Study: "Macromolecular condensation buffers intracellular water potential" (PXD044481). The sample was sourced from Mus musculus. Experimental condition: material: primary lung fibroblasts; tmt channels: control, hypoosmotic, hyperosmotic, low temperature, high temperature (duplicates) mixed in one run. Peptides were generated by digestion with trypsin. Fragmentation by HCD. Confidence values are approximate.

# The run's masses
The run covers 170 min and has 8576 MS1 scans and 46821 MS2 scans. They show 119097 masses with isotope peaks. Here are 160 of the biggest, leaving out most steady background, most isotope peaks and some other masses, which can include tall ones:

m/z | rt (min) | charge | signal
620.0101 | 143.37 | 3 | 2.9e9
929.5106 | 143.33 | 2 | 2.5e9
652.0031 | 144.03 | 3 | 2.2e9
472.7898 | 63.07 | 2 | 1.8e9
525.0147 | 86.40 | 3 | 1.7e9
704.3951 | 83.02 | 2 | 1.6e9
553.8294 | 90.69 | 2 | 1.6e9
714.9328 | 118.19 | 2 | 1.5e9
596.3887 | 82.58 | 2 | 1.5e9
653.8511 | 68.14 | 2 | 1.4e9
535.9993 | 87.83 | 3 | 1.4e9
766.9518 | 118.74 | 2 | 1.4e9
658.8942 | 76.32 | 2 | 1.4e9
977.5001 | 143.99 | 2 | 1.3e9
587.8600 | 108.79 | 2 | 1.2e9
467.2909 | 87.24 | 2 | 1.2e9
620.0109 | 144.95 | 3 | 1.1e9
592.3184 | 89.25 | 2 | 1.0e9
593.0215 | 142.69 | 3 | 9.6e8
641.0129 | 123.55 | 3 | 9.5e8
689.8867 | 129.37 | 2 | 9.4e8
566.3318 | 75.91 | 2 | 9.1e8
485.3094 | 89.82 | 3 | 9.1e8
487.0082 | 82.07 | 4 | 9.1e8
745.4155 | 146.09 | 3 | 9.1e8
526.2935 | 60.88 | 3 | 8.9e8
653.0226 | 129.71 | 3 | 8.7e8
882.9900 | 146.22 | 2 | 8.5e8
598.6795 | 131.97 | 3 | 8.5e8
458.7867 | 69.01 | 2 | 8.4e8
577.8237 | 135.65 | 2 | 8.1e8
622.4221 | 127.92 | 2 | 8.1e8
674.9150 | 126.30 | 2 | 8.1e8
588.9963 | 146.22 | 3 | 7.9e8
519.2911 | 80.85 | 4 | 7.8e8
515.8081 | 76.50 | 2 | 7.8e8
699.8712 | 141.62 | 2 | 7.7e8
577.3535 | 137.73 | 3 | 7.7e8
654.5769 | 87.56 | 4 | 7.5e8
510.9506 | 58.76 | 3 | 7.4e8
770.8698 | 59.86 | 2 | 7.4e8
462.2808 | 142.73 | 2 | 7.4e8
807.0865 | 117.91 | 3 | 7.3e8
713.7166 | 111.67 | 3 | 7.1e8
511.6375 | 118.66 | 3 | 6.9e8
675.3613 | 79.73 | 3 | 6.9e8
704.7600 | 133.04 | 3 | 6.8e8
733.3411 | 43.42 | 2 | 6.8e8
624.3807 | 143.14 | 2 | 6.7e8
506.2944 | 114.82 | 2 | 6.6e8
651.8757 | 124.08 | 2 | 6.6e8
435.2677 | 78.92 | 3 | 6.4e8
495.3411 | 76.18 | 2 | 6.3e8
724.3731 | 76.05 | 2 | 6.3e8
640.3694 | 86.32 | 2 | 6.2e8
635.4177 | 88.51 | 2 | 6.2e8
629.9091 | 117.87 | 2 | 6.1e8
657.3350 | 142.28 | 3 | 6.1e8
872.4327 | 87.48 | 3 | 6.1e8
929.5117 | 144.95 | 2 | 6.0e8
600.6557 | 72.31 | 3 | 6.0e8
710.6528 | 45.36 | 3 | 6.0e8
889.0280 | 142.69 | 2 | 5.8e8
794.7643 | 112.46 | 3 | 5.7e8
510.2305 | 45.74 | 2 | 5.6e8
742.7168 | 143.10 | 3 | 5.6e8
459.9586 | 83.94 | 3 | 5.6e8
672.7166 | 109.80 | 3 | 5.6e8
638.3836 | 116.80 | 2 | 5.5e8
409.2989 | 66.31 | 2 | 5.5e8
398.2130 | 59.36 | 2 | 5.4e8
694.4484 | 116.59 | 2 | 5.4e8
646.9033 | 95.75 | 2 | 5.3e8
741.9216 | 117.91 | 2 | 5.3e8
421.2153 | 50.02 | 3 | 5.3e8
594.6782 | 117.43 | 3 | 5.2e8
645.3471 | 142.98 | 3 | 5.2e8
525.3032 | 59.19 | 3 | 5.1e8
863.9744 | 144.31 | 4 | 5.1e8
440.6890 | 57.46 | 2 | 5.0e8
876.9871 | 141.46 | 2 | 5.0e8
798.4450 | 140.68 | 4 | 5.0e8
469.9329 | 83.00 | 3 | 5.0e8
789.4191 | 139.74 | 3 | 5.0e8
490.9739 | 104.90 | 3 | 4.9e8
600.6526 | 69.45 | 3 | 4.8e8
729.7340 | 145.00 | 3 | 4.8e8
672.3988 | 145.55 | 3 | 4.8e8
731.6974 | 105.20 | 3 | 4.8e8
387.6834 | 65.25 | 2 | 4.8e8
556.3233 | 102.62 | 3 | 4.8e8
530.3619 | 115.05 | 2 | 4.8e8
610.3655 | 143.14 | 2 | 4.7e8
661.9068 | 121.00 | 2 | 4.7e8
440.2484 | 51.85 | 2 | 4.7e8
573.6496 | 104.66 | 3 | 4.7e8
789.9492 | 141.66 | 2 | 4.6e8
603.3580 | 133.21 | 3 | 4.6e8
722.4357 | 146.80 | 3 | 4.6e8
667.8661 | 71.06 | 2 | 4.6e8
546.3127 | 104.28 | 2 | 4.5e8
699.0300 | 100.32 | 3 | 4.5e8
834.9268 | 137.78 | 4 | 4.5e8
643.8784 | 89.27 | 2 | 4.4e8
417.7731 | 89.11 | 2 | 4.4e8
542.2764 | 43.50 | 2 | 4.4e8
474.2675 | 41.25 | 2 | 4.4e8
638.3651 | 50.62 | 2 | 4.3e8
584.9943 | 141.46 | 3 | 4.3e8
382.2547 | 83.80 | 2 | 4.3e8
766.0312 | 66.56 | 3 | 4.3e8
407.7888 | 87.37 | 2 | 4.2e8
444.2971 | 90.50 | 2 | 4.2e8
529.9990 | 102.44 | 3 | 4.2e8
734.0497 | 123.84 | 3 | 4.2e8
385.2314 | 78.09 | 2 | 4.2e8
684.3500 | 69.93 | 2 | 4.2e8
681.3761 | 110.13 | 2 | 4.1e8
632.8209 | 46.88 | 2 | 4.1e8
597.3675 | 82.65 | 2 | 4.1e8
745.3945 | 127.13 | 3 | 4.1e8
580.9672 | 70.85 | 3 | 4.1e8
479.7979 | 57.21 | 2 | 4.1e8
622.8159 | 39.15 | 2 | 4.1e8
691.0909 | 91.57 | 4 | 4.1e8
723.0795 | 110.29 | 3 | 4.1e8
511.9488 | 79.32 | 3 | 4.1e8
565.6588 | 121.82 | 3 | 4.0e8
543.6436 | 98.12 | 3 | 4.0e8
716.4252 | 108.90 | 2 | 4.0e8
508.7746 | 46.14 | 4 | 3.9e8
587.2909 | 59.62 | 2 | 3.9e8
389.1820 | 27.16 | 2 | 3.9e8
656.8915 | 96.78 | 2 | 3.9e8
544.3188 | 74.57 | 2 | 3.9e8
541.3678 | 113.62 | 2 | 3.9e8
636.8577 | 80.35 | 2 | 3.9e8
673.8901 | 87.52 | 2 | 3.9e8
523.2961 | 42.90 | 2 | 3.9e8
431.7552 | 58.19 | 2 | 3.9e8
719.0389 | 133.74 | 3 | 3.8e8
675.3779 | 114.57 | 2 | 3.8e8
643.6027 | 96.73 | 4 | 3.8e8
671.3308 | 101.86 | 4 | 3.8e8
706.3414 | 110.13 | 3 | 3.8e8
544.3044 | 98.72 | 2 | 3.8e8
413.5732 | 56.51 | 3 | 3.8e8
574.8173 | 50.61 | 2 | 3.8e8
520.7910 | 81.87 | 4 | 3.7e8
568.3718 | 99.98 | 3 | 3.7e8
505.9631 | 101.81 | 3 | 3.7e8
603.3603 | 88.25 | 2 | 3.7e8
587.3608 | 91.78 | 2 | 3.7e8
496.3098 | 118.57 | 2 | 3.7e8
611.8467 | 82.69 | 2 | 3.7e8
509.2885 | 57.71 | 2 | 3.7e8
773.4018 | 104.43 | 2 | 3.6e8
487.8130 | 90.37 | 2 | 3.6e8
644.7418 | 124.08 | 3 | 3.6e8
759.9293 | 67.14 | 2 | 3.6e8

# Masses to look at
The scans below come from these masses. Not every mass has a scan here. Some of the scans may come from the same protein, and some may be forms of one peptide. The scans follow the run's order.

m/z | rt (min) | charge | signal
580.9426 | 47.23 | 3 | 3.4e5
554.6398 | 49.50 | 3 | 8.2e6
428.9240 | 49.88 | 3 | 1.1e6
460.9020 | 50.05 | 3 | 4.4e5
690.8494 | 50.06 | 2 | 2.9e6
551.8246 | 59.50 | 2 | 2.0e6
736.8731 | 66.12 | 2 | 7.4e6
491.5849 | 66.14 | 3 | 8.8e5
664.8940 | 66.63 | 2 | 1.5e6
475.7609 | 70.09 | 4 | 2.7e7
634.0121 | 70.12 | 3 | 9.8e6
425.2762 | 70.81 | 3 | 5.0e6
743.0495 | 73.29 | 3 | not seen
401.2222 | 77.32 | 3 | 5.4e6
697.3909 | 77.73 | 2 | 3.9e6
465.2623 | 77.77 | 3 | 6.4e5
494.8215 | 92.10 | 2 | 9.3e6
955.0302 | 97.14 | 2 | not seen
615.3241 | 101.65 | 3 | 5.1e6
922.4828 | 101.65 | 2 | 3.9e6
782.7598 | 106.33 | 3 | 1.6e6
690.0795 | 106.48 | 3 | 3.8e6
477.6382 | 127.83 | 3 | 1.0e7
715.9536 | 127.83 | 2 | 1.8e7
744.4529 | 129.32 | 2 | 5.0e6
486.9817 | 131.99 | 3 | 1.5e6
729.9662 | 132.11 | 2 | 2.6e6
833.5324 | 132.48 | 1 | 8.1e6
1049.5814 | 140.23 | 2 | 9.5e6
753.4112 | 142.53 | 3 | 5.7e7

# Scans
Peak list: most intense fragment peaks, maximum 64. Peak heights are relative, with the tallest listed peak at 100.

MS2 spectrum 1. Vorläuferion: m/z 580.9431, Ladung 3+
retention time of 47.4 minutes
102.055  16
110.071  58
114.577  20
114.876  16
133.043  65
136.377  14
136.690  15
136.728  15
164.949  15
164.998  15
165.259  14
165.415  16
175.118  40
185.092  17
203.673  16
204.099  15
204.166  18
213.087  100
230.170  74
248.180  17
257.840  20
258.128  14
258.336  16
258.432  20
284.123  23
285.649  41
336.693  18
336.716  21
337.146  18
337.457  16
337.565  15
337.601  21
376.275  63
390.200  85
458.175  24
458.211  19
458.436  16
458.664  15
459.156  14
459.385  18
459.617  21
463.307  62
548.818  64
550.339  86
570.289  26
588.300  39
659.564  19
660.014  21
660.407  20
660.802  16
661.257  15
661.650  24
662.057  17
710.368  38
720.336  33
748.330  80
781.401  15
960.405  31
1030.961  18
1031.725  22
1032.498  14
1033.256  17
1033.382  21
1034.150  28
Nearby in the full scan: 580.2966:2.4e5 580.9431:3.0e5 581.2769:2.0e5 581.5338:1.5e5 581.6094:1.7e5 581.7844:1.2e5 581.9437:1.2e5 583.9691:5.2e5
Matched peaks: 376.28 [y1]; 463.31 [y2]; 550.34 [y3]; 710.37 [y4]; 781.40 [y5]; 390.20 [b1]; 588.30 [b3]; 748.33 [b4]; 960.41 [b6]; 570.29 [b3-18]; 720.34 [a4]; 284.12 [int(PDA)]; 133.04 [immonium C(cam)]; 230.17 [whole tag]
Match: [TMT6plex]-C[Carbamidomethyl]PTC[Carbamidomethyl]PDAC[Carbamidomethyl]SSK[TMT6plex] (very strong)

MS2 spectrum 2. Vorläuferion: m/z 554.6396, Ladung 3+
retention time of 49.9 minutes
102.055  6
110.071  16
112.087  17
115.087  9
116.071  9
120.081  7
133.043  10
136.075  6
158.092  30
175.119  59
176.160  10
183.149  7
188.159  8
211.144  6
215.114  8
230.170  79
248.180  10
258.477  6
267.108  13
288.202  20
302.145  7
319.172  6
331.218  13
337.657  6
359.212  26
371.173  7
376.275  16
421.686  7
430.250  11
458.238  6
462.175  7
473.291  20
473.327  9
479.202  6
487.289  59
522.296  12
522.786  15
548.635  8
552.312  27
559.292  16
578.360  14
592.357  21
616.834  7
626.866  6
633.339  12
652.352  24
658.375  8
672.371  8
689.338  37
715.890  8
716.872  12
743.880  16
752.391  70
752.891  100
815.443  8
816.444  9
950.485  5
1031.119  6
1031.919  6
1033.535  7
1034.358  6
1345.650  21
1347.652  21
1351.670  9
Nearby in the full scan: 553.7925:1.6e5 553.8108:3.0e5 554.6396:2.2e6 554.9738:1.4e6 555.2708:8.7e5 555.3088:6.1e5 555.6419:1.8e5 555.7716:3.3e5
Matched peaks: 175.12 [y1]; 319.17 [y3]; 479.20 [y4]; 689.34 [y6]; 552.31 [y8^2+]; 616.83 [y9^2+]; 652.35 [y10^2+]; 359.21 [b1]; 430.25 [b2]; 559.29 [b3]; 487.29 [b5^2+]; 592.36 [b7^2+]; 672.37 [b8^2+]; 715.89 [b9^2+]; 158.09 [y1-17]; 215.11 [y2-17]; 302.15 [y3-17]; 462.18 [y4-17]; 331.22 [a1]; 548.64 [p-18^3+]; 371.17 [int(PLC[Carbamidomethyl])]; 102.06 [immonium E]; 112.09 [immonium R-17]; 133.04 [immonium C(cam)]; 230.17 [whole tag]
Match: [TMT6plex]-EAEGK[TMT6plex]PLC[Carbamidomethyl]SGR (very strong)

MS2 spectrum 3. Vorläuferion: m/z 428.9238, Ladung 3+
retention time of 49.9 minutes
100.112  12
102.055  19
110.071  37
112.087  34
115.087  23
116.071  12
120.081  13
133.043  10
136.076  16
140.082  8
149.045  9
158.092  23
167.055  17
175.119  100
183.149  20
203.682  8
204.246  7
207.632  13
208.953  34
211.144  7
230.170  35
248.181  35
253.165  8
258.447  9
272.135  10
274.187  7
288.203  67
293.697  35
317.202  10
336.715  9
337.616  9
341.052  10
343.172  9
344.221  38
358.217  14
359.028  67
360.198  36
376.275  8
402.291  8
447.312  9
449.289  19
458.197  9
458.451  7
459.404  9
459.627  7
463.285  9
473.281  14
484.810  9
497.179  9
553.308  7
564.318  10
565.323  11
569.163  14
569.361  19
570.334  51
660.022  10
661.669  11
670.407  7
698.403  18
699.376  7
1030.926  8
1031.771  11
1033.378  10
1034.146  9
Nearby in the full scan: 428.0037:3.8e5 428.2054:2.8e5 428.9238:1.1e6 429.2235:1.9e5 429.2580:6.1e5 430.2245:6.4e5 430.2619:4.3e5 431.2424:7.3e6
Matched peaks: 175.12 [y1]; 360.20 [y3]; 473.28 [y4]; 570.33 [y5]; 699.38 [y6]; 317.20 [b1]; 293.70 [b3^2+]; 358.22 [b4^2+]; 463.29 [b6^2+]; 158.09 [y1-17]; 272.14 [y2-17]; 343.17 [y3-17]; 553.31 [y5-17]; 569.36 [b3-17]; 698.40 [b4-17]; 402.29 [a2]; 102.06 [immonium E]; 112.09 [immonium R-17]; 230.17 [whole tag]
Match: [TMT6plex]-SIREPIANR (very strong)

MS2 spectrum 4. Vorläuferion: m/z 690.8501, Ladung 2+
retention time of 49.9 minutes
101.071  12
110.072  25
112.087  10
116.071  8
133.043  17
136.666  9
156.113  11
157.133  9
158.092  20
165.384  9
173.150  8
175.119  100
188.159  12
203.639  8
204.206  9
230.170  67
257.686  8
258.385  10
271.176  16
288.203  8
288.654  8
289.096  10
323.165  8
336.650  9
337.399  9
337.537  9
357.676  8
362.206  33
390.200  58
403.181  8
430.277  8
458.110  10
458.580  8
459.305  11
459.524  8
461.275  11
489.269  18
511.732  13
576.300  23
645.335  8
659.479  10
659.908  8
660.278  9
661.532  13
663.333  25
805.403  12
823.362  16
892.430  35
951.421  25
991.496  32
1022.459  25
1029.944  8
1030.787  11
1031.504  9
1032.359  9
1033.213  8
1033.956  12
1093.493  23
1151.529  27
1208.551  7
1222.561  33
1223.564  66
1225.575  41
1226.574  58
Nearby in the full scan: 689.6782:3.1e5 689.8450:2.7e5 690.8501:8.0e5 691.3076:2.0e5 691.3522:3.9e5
Matched peaks: 175.12 [y1]; 288.20 [y2]; 430.28 [y4]; 805.40 [y7]; 892.43 [y8]; 991.50 [y9]; 390.20 [b1]; 489.27 [b2]; 576.30 [b3]; 663.33 [b4]; 823.36 [b5]; 951.42 [b6]; 1022.46 [b7]; 1093.49 [b8]; 158.09 [y1-17]; 271.18 [y2-17]; 362.21 [a1]; 461.28 [a2]; 289.10 [int(C[Carbamidomethyl]Q)]; 101.07 [immonium Q]; 112.09 [immonium R-17]; 133.04 [immonium C(cam)]; 230.17 [whole tag]
Match: [TMT6plex]-C[Carbamidomethyl]VSSC[Carbamidomethyl]QAALR (very strong)

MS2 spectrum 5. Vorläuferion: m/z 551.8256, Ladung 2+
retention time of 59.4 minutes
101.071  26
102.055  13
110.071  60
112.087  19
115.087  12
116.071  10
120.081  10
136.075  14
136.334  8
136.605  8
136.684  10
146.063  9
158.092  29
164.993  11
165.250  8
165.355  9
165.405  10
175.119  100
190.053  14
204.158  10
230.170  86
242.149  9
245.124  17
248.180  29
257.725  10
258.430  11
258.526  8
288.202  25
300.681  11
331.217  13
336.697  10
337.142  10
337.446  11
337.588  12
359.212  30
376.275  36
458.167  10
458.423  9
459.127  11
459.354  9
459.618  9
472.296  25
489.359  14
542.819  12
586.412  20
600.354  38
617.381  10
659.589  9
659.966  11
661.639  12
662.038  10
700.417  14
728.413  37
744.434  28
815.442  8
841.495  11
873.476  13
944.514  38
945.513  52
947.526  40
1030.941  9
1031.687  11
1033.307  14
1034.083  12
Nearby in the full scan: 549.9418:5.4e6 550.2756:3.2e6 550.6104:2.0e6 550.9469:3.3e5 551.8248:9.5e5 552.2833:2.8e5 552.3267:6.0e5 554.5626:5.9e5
Matched peaks: 175.12 [y1]; 744.43 [y6]; 359.21 [b1]; 472.30 [b2]; 600.35 [b3]; 728.41 [b4]; 841.50 [b5]; 158.09 [y1-17]; 245.12 [y2-17]; 331.22 [a1]; 700.42 [a4]; 542.82 [p-18^2+]; 101.07 [immonium Q]; 102.06 [immonium E]; 112.09 [immonium R-17]; 230.17 [whole tag]
Match: [TMT6plex]-ELQQLSR (very strong)

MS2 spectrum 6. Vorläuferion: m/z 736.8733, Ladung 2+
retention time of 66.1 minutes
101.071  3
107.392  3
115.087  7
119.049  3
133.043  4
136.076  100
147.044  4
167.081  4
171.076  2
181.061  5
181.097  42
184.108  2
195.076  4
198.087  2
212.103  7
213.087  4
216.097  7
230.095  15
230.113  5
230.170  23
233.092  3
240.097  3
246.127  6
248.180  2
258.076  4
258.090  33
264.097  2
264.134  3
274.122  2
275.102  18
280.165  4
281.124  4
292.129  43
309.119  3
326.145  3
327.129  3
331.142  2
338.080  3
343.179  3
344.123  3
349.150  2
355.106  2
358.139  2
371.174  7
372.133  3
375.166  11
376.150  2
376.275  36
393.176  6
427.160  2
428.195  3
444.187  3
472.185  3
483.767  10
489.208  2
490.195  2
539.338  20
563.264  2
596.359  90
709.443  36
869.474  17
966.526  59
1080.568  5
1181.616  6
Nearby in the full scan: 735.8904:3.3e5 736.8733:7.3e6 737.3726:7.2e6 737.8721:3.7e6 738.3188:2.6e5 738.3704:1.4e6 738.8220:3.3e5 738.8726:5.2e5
Matched peaks: 376.28 [y1]; 539.34 [y2]; 596.36 [y3]; 709.44 [y4]; 869.47 [y5]; 966.53 [y6]; 483.77 [y6^2+]; 1080.57 [y7]; 1181.62 [y8]; 292.13 [b2]; 393.18 [b3]; 274.12 [b2-18]; 275.10 [b2-17]; 375.17 [b3-18]; 376.15 [b3-17]; 489.21 [b4-18]; 490.20 [b4-17]; 264.13 [a2]; 184.11 [int(NP-28)]; 198.09 [int(TN-18)]; 212.10 [int(NP)]; 216.10 [int(TN)]; 230.10 [int(PC[Carbamidomethyl]-28)]; 230.11 [int(QT)]; 258.09 [int(PC[Carbamidomethyl])]; 331.14 [int(C[Carbamidomethyl]IG)]; 371.17 [int(PC[Carbamidomethyl]I)]; 372.13 [int(NPC[Carbamidomethyl])]; 428.20 [int(PC[Carbamidomethyl]IG)]; 101.07 [immonium Q]; 133.04 [immonium C(cam)]; 136.08 [immonium Y]; 230.17 [whole tag]
Match: YQTNPC[Carbamidomethyl]IGYK[TMT6plex] (very strong)

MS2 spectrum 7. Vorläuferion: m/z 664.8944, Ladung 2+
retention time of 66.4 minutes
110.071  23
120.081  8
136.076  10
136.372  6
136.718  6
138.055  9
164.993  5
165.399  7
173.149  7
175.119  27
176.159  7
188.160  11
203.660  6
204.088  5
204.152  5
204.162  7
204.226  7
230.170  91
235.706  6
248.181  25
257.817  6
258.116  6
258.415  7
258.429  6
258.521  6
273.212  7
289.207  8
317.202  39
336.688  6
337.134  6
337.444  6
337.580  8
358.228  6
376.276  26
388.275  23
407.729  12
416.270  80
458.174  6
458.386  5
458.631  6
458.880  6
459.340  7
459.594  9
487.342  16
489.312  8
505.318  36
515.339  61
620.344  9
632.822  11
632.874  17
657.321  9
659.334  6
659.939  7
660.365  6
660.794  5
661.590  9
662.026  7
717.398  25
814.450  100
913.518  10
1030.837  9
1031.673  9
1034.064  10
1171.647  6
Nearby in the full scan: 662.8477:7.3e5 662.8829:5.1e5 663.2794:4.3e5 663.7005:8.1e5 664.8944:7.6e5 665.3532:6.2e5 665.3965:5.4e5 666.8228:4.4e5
Matched peaks: 376.28 [y1]; 505.32 [y2]; 620.34 [y3]; 717.40 [y4]; 814.45 [y5]; 407.73 [y5^2+]; 913.52 [y6]; 317.20 [b1]; 416.27 [b2]; 515.34 [b3]; 289.21 [a1]; 388.28 [a2]; 487.34 [a3]; 230.17 [whole tag]
Match: [TMT6plex]-SVVPPDEK[TMT6plex] (very strong)

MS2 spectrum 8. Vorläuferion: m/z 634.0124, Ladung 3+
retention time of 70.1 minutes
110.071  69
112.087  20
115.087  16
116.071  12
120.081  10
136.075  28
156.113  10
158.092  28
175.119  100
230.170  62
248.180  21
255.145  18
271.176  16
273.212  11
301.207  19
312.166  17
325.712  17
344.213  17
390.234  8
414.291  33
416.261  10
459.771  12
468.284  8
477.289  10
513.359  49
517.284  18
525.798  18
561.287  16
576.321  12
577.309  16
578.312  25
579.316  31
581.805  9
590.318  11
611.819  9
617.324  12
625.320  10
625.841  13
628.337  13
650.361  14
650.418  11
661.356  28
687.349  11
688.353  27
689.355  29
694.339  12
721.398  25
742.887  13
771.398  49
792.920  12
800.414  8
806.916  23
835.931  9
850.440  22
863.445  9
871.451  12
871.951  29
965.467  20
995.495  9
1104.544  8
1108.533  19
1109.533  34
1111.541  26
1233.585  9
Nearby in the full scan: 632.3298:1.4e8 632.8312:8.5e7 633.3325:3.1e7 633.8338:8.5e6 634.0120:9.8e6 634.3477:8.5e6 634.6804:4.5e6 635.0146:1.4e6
Matched peaks: 175.12 [y1]; 416.26 [y4]; 650.36 [y6]; 721.40 [y7]; 850.44 [y8]; 965.47 [y9]; 561.29 [y10^2+]; 694.34 [y12^2+]; 800.41 [y14^2+]; 301.21 [b1]; 414.29 [b2]; 513.36 [b3]; 650.42 [b4]; 325.71 [b4^2+]; 390.23 [b5^2+]; 468.28 [b6^2+]; 525.80 [b7^2+]; 590.32 [b8^2+]; 625.84 [b9^2+]; 661.36 [b10^2+]; 742.89 [b11^2+]; 771.40 [b12^2+]; 806.92 [b13^2+]; 158.09 [y1-17]; 271.18 [y2-17]; 1104.54 [y10-17]; 1233.59 [y11-17]; 459.77 [b6-17^2+]; 517.28 [b7-17^2+]; 581.81 [b8-17^2+]; 617.32 [b9-17^2+]; 273.21 [a1]; 628.34 [p-17^3+]; 110.07 [immonium H]; 112.09 [immonium R-17]; 136.08 [immonium Y]; 230.17 [whole tag]
Match: [TMT6plex]-ALVHERDEAAYGALR (very strong)

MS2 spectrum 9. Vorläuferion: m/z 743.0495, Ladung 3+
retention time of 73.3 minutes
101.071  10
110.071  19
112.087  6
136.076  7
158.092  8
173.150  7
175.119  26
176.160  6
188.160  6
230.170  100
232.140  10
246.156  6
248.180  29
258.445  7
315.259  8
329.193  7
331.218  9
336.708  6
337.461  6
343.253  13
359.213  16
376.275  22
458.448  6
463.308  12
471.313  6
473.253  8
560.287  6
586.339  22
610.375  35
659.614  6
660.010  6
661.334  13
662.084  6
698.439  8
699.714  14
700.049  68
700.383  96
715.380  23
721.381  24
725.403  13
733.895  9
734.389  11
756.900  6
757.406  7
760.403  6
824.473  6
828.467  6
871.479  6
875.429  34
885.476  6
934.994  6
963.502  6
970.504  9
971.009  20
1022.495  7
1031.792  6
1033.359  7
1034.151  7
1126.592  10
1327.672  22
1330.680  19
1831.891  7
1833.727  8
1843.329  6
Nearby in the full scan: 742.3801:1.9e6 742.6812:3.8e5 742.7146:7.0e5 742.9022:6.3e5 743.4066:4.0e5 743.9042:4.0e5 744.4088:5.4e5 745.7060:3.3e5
Matched peaks: -
Match: unassigned

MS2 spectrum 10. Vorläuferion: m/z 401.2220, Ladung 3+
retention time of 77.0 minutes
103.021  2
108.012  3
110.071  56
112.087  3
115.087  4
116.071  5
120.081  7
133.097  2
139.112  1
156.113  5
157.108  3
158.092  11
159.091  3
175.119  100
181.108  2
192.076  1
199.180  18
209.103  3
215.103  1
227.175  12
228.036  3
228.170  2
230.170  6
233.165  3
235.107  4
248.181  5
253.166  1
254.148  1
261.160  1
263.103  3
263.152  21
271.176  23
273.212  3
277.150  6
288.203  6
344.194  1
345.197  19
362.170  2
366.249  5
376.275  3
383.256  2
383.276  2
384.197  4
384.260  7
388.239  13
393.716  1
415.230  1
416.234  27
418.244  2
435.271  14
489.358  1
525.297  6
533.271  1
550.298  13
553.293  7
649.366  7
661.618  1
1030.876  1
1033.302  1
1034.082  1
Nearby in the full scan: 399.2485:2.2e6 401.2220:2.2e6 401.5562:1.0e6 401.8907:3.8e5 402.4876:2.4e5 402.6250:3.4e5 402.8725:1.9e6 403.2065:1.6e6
Matched peaks: 175.12 [y1]; 288.20 [y2]; 435.27 [y3]; 550.30 [y4]; 649.37 [y5]; 393.72 [y6^2+]; 345.20 [b1]; 416.23 [b2]; 553.29 [b3]; 277.15 [b3^2+]; 384.20 [b5^2+]; 157.11 [y1-18]; 158.09 [y1-17]; 271.18 [y2-17]; 418.24 [y3-17]; 533.27 [y4-17]; 388.24 [a2]; 525.30 [a3]; 181.11 [int(AH-28)]; 209.10 [int(AH)]; 215.10 [int(VD)]; 233.17 [int(FL-28)]; 235.11 [int(DF-28)]; 261.16 [int(FL)]; 263.10 [int(DF)]; 362.17 [int(VDF)]; 110.07 [immonium H]; 112.09 [immonium R-17]; 120.08 [immonium F]; 230.17 [whole tag]
Match: [TMT6plex]-DAHVDFLR (very strong)

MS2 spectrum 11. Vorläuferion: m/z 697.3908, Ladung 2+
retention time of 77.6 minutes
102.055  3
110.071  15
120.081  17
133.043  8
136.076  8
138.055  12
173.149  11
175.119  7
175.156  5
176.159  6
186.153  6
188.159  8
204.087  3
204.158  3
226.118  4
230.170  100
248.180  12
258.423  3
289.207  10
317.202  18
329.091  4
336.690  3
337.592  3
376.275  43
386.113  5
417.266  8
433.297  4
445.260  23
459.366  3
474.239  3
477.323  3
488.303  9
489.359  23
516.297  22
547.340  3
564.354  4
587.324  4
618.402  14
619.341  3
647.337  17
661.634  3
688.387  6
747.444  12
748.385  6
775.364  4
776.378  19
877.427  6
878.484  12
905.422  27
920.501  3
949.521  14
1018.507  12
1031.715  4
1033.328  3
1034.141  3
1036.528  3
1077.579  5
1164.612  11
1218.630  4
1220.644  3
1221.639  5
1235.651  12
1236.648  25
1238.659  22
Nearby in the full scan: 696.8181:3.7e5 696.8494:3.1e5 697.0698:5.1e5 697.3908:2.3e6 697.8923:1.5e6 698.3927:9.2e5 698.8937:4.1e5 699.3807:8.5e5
Matched peaks: 376.28 [y1]; 489.36 [y2]; 618.40 [y3]; 747.44 [y4]; 878.48 [y5]; 949.52 [y6]; 1077.58 [y7]; 317.20 [b1]; 445.26 [b2]; 516.30 [b3]; 647.34 [b4]; 776.38 [b5]; 905.42 [b6]; 1018.51 [b7]; 289.21 [a1]; 417.27 [a2]; 488.30 [a3]; 619.34 [a4]; 748.39 [a5]; 877.43 [a6]; 688.39 [p-18^2+]; 102.06 [immonium E]; 230.17 [whole tag]
Match: [TMT6plex]-SQAMEELK[TMT6plex] (very strong)

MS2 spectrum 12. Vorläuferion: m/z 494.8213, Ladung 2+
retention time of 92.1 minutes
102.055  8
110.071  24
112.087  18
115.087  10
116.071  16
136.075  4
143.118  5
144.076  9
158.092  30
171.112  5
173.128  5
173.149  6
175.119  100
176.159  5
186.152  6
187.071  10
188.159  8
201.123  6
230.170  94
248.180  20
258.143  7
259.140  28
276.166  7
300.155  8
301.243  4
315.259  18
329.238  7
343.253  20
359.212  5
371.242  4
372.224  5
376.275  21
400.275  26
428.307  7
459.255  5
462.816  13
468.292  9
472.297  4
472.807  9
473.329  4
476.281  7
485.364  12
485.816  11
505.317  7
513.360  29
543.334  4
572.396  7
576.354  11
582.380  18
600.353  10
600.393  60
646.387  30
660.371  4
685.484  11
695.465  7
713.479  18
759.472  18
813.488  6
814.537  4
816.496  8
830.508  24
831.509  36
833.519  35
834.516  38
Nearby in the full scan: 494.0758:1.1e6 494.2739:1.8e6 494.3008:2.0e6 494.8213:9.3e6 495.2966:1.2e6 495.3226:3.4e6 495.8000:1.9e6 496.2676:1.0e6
Matched peaks: 175.12 [y1]; 276.17 [y2]; 476.28 [y4]; 646.39 [y6]; 343.25 [b1]; 400.28 [b2]; 513.36 [b3]; 600.39 [b4]; 713.48 [b5]; 158.09 [y1-17]; 259.14 [y2-17]; 371.24 [y3-18]; 372.22 [y3-17]; 459.26 [y4-17]; 582.38 [b4-18]; 695.47 [b5-18]; 315.26 [a1]; 485.36 [a3]; 572.40 [a4]; 685.48 [a5]; 485.82 [p-18^2+]; 143.12 [int(GI-28)]; 171.11 [int(GI)]; 173.13 [int(IS-28)]; 201.12 [int(IS)]; 258.14 [int(GIS)]; 112.09 [immonium R-17]; 230.17 [whole tag]
Match: [TMT6plex]-LGISLTR (strong)

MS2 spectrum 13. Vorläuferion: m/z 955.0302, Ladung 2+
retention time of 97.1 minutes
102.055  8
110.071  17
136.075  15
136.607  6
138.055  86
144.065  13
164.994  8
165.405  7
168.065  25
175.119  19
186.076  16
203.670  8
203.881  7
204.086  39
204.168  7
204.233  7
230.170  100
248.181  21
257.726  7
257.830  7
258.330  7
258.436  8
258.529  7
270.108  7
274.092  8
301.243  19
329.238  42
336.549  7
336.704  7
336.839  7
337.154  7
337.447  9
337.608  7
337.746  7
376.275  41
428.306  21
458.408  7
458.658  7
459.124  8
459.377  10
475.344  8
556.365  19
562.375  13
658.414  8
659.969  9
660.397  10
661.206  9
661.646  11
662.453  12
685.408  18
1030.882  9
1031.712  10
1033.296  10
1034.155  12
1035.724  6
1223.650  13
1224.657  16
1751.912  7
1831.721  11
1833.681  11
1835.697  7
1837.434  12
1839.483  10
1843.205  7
Matched peaks: -
Match: no confident match

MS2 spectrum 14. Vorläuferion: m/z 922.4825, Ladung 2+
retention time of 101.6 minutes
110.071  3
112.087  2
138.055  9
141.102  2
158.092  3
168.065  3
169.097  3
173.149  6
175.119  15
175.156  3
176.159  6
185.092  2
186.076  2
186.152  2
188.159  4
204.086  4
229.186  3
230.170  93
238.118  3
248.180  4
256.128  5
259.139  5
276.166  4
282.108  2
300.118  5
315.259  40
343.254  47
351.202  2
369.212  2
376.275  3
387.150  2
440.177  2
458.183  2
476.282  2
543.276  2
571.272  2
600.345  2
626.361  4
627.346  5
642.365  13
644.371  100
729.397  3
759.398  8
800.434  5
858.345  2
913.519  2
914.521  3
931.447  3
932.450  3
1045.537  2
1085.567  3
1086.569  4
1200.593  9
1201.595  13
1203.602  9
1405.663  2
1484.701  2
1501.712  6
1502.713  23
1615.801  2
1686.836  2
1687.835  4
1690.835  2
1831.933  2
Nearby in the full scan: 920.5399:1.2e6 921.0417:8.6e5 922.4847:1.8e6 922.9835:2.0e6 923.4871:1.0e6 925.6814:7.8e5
Matched peaks: 175.12 [y1]; 276.17 [y2]; 476.28 [y4]; 644.37 [y6]; 759.40 [y7]; 931.45 [y9]; 1501.71 [y15]; 343.25 [b1]; 642.37 [b4]; 729.40 [b5]; 800.43 [b6]; 913.52 [b7]; 1085.57 [b9]; 1200.59 [b10]; 158.09 [y1-17]; 259.14 [y2-17]; 626.36 [y6-18]; 627.35 [y6-17]; 315.26 [a1]; 141.10 [int(PA-28)]; 169.10 [int(PA)]; 185.09 [int(PS)]; 238.12 [int(PAS-18)]; 256.13 [int(PAS)]; 282.11 [int(PSD-18)]; 300.12 [int(PSD)]; 369.21 [int(PASL)]; 387.15 [int(PSDS)]; 571.27 [int(PSDSAL)]; 112.09 [immonium R-17]; 230.17 [whole tag]; 932.45 [y9 isotope]; 1086.57 [b9 isotope]
Match: [TMT6plex]-LPSDSALGDDPASLTR (very strong)

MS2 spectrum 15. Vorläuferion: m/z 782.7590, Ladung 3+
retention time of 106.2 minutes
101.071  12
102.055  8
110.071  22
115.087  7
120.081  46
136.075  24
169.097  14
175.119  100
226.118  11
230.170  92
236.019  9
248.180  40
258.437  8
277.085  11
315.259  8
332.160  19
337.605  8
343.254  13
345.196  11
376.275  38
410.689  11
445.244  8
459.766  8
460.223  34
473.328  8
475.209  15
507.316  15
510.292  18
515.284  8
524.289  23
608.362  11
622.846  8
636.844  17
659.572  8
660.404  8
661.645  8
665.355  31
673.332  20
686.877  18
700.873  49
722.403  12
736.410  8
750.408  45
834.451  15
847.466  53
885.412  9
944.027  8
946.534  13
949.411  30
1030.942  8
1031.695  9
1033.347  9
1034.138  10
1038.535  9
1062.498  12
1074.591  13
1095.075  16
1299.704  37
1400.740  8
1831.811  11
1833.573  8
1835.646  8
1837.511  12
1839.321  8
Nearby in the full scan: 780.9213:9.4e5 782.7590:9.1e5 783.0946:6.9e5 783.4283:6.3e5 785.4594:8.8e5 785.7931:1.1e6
Matched peaks: 175.12 [y1]; 750.41 [y6]; 847.47 [y7]; 1074.59 [y10]; 1299.70 [y12]; 944.03 [y15^2+]; 345.20 [b1]; 460.22 [b2]; 524.29 [b5^2+]; 636.84 [b7^2+]; 665.36 [b8^2+]; 1400.74 [b9]; 700.87 [b9^2+]; 834.45 [b12^2+]; 515.28 [b5-18^2+]; 169.10 [int(PA)]; 226.12 [int(PQ)]; 332.16 [int(PAY)]; 445.24 [int(PAYL)]; 101.07 [immonium Q]; 102.06 [immonium E]; 136.08 [immonium Y]; 230.17 [whole tag]
Match: [TMT6plex]-DDEK[TMT6plex]TPQGAVPAYLLDR (very strong)

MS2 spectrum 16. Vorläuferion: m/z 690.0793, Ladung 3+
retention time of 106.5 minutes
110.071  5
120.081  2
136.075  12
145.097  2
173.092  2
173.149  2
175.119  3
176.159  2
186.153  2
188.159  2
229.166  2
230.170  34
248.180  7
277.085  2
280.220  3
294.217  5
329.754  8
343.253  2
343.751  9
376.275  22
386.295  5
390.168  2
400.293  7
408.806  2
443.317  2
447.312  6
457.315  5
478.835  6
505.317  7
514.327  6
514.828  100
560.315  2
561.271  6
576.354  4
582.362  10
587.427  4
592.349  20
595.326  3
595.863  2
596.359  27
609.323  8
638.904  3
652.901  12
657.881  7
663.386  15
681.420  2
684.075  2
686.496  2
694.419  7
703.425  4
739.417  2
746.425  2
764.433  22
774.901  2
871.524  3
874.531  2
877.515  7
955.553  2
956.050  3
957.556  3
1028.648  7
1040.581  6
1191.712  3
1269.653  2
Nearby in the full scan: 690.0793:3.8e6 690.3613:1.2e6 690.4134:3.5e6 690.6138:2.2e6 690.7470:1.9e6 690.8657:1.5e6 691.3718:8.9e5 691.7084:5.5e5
Matched peaks: 376.28 [y1]; 505.32 [y2]; 592.35 [y3]; 663.39 [y4]; 764.43 [y5]; 877.52 [y6]; 1040.58 [y7]; 1269.65 [y9]; 587.43 [b1]; 294.22 [b1^2+]; 686.50 [b2]; 343.75 [b2^2+]; 400.29 [b3^2+]; 457.32 [b4^2+]; 1028.65 [b5]; 514.83 [b5^2+]; 1191.71 [b6]; 596.36 [b6^2+]; 652.90 [b7^2+]; 703.43 [b8^2+]; 746.43 [y5-18]; 694.42 [b8-18^2+]; 684.08 [p-18^3+]; 145.10 [int(TA-28)]; 173.09 [int(TA)]; 136.08 [immonium Y]; 230.17 [whole tag]
Match: [TMT6plex]-K[TMT6plex]VINDYLTASEK[TMT6plex] (very strong)

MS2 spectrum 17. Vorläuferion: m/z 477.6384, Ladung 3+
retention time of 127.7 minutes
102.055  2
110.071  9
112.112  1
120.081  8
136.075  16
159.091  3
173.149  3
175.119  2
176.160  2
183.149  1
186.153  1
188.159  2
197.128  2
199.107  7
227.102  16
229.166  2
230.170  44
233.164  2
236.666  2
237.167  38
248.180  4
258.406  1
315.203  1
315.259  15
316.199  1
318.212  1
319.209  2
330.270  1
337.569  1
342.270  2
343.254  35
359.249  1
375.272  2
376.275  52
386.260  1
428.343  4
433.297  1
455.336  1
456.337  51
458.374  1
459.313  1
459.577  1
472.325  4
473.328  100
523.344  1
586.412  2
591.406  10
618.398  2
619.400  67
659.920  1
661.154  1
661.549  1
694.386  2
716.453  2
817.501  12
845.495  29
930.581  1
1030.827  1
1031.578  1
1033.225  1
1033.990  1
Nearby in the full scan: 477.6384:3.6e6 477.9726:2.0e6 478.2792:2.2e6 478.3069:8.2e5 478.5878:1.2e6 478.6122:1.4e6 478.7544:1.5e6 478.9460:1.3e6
Matched peaks: 376.28 [y1]; 473.33 [y2]; 237.17 [y2^2+]; 586.41 [y3]; 343.25 [b1]; 456.34 [b2]; 619.40 [b3]; 716.45 [b4]; 845.50 [b5]; 359.25 [y1-17]; 315.26 [a1]; 428.34 [a2]; 591.41 [a3]; 817.50 [a5]; 199.11 [int(PE-28)]; 227.10 [int(PE)]; 102.06 [immonium E]; 136.08 [immonium Y]; 230.17 [whole tag]
Match: [TMT6plex]-ILYPEIPK[TMT6plex] (very strong)

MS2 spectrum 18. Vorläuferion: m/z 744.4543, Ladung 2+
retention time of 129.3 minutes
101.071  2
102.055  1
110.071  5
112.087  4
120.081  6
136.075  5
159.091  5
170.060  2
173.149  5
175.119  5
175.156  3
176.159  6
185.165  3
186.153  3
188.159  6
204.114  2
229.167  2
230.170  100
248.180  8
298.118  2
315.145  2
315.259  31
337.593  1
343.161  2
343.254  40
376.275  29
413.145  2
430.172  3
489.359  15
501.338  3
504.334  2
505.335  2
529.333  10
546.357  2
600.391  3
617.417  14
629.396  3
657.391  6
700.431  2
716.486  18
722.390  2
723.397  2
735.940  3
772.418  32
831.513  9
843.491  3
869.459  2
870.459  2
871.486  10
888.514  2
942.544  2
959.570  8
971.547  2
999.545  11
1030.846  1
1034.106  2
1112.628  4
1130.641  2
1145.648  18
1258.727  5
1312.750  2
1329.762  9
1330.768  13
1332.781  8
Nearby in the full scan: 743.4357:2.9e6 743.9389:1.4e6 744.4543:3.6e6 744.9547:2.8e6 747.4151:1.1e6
Matched peaks: 376.28 [y1]; 489.36 [y2]; 617.42 [y3]; 716.49 [y4]; 831.51 [y5]; 959.57 [y6]; 1145.65 [y7]; 343.25 [b1]; 529.33 [b2]; 657.39 [b3]; 772.42 [b4]; 871.49 [b5]; 999.55 [b6]; 1112.63 [b7]; 600.39 [y3-17]; 942.54 [y6-17]; 315.26 [a1]; 501.34 [a2]; 629.40 [a3]; 843.49 [a5]; 971.55 [a6]; 735.94 [p-17^2+]; 315.15 [int(WQ)]; 343.16 [int(QDV)]; 430.17 [int(WQD)]; 101.07 [immonium Q]; 159.09 [immonium W]; 230.17 [whole tag]
Match: [TMT6plex]-IWQDVQLK[TMT6plex] (very strong)

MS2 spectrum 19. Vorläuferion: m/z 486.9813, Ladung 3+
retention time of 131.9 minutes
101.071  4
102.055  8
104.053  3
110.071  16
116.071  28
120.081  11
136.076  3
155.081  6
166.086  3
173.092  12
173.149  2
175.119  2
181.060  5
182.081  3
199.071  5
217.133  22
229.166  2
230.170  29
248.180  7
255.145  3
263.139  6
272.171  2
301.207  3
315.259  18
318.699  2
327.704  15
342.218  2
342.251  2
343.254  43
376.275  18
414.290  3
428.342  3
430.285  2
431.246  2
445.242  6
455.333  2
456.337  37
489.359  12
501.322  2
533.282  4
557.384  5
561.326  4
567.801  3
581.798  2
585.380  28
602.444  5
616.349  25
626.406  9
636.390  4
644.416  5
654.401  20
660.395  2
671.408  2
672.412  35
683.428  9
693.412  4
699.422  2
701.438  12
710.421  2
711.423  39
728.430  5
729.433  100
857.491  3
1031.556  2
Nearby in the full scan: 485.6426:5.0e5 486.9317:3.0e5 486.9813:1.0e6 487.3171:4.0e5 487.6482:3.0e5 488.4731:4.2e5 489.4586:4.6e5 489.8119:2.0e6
Matched peaks: 376.28 [y1]; 489.36 [y2]; 602.44 [y3]; 301.21 [b1]; 414.29 [b2]; 501.32 [b3]; 616.35 [b4]; 729.43 [b5]; 857.49 [b6]; 711.42 [b5-18]; 701.44 [a5]; 101.07 [immonium Q]; 230.17 [whole tag]
Match: [TMT6plex]-ALSDLQLIK[TMT6plex] (very strong)

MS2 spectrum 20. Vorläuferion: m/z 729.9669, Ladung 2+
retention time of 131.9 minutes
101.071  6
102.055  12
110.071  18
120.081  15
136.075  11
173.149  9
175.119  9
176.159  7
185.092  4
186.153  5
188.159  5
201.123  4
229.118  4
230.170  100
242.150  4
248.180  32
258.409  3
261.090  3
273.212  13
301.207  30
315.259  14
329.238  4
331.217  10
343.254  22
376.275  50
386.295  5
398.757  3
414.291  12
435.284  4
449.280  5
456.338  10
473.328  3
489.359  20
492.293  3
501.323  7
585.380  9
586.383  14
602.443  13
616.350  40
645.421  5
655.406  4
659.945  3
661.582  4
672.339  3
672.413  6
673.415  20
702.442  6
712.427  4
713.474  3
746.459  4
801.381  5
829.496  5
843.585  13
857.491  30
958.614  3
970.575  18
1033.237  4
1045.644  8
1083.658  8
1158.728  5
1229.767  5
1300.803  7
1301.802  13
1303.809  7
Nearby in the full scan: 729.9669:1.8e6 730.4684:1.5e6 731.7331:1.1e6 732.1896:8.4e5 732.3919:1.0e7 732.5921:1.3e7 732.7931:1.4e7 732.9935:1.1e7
Same neutral mass as scan 19, in a different charge state and at about the same time. Recurring here: scan 19's b1, b2, b3, b4, b6, y1, y2 and y3.
Matched peaks: 376.28 [y1]; 489.36 [y2]; 602.44 [y3]; 843.59 [y5]; 958.61 [y6]; 1045.64 [y7]; 1158.73 [y8]; 301.21 [b1]; 414.29 [b2]; 501.32 [b3]; 616.35 [b4]; 857.49 [b6]; 970.58 [b7]; 1083.66 [b8]; 713.47 [y4-17]; 273.21 [a1]; 386.30 [a2]; 473.33 [a3]; 829.50 [a6]; 101.07 [immonium Q]; 230.17 [whole tag]
Match: [TMT6plex]-ALSDLQLIK[TMT6plex] (very strong)

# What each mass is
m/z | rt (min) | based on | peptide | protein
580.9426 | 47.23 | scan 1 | [TMT6plex]-C[Carbamidomethyl]PTC[Carbamidomethyl]PDAC[Carbamidomethyl]SSK[TMT6plex] | Itgb5
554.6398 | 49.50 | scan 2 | [TMT6plex]-EAEGK[TMT6plex]PLC[Carbamidomethyl]SGR | Itgb5
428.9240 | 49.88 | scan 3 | [TMT6plex]-SIREPIANR | Nadk2
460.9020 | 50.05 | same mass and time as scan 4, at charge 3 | [TMT6plex]-C[Carbamidomethyl]VSSC[Carbamidomethyl]QAALR | Pnkp
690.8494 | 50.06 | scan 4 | [TMT6plex]-C[Carbamidomethyl]VSSC[Carbamidomethyl]QAALR | Pnkp
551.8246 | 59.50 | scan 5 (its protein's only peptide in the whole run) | [TMT6plex]-ELQQLSR | Adgrg1 (rests on one peptide)
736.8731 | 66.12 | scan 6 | YQTNPC[Carbamidomethyl]IGYK[TMT6plex] | Itgb5
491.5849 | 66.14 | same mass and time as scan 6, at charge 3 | YQTNPC[Carbamidomethyl]IGYK[TMT6plex] | Itgb5
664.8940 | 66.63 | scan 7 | [TMT6plex]-SVVPPDEK[TMT6plex] | Myo10 (or a close relative)
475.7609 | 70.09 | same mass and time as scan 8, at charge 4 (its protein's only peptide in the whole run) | [TMT6plex]-ALVHERDEAAYGALR | Psme2 (rests on one peptide)
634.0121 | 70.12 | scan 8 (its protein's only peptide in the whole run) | [TMT6plex]-ALVHERDEAAYGALR | Psme2 (rests on one peptide)
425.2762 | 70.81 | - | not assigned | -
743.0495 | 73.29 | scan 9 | not assigned | -
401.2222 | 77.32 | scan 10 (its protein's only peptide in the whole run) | [TMT6plex]-DAHVDFLR | IntS13 (rests on one peptide)
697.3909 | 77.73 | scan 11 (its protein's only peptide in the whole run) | [TMT6plex]-SQAMEELK[TMT6plex] | Rtf1 (rests on one peptide)
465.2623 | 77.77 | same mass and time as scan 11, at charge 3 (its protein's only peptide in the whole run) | [TMT6plex]-SQAMEELK[TMT6plex] | Rtf1 (rests on one peptide)
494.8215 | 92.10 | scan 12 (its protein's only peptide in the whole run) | [TMT6plex]-LGISLTR | Pnpla2 (rests on one peptide)
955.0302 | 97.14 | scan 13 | not assigned | -
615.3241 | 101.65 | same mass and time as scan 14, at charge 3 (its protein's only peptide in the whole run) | [TMT6plex]-LPSDSALGDDPASLTR | Mgat1 (rests on one peptide)
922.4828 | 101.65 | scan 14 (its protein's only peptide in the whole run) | [TMT6plex]-LPSDSALGDDPASLTR | Mgat1 (rests on one peptide)
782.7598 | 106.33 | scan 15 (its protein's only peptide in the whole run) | [TMT6plex]-DDEK[TMT6plex]TPQGAVPAYLLDR | Nsa2 (rests on one peptide)
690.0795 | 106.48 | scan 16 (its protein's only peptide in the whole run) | [TMT6plex]-K[TMT6plex]VINDYLTASEK[TMT6plex] | Bloc1s5 (rests on one peptide)
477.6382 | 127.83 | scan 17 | [TMT6plex]-ILYPEIPK[TMT6plex] | Pnkp
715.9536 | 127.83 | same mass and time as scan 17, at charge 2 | [TMT6plex]-ILYPEIPK[TMT6plex] | Pnkp
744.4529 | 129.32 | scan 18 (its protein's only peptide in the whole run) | [TMT6plex]-IWQDVQLK[TMT6plex] | Vps50 (rests on one peptide)
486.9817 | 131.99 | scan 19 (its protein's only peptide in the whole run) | [TMT6plex]-ALSDLQLIK[TMT6plex] | Cnnm3 (rests on one peptide)
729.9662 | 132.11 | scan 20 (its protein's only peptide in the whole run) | [TMT6plex]-ALSDLQLIK[TMT6plex] | Cnnm3 (rests on one peptide)
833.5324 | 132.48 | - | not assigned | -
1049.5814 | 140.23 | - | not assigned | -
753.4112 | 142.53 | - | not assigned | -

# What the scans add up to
- Scans 1, 2 and 6: 3 peptides of Integrin beta-5 (Itgb5, O70309). These scans cover residues 197-206, 515-525 and 628-638 of its 798 residues.
- Scans 4 and 17: 2 peptides of Bifunctional polynucleotide phosphatase/kinase (Pnkp, Q9JLV6). These scans cover residues 193-200 and 404-413 of its 522 residues.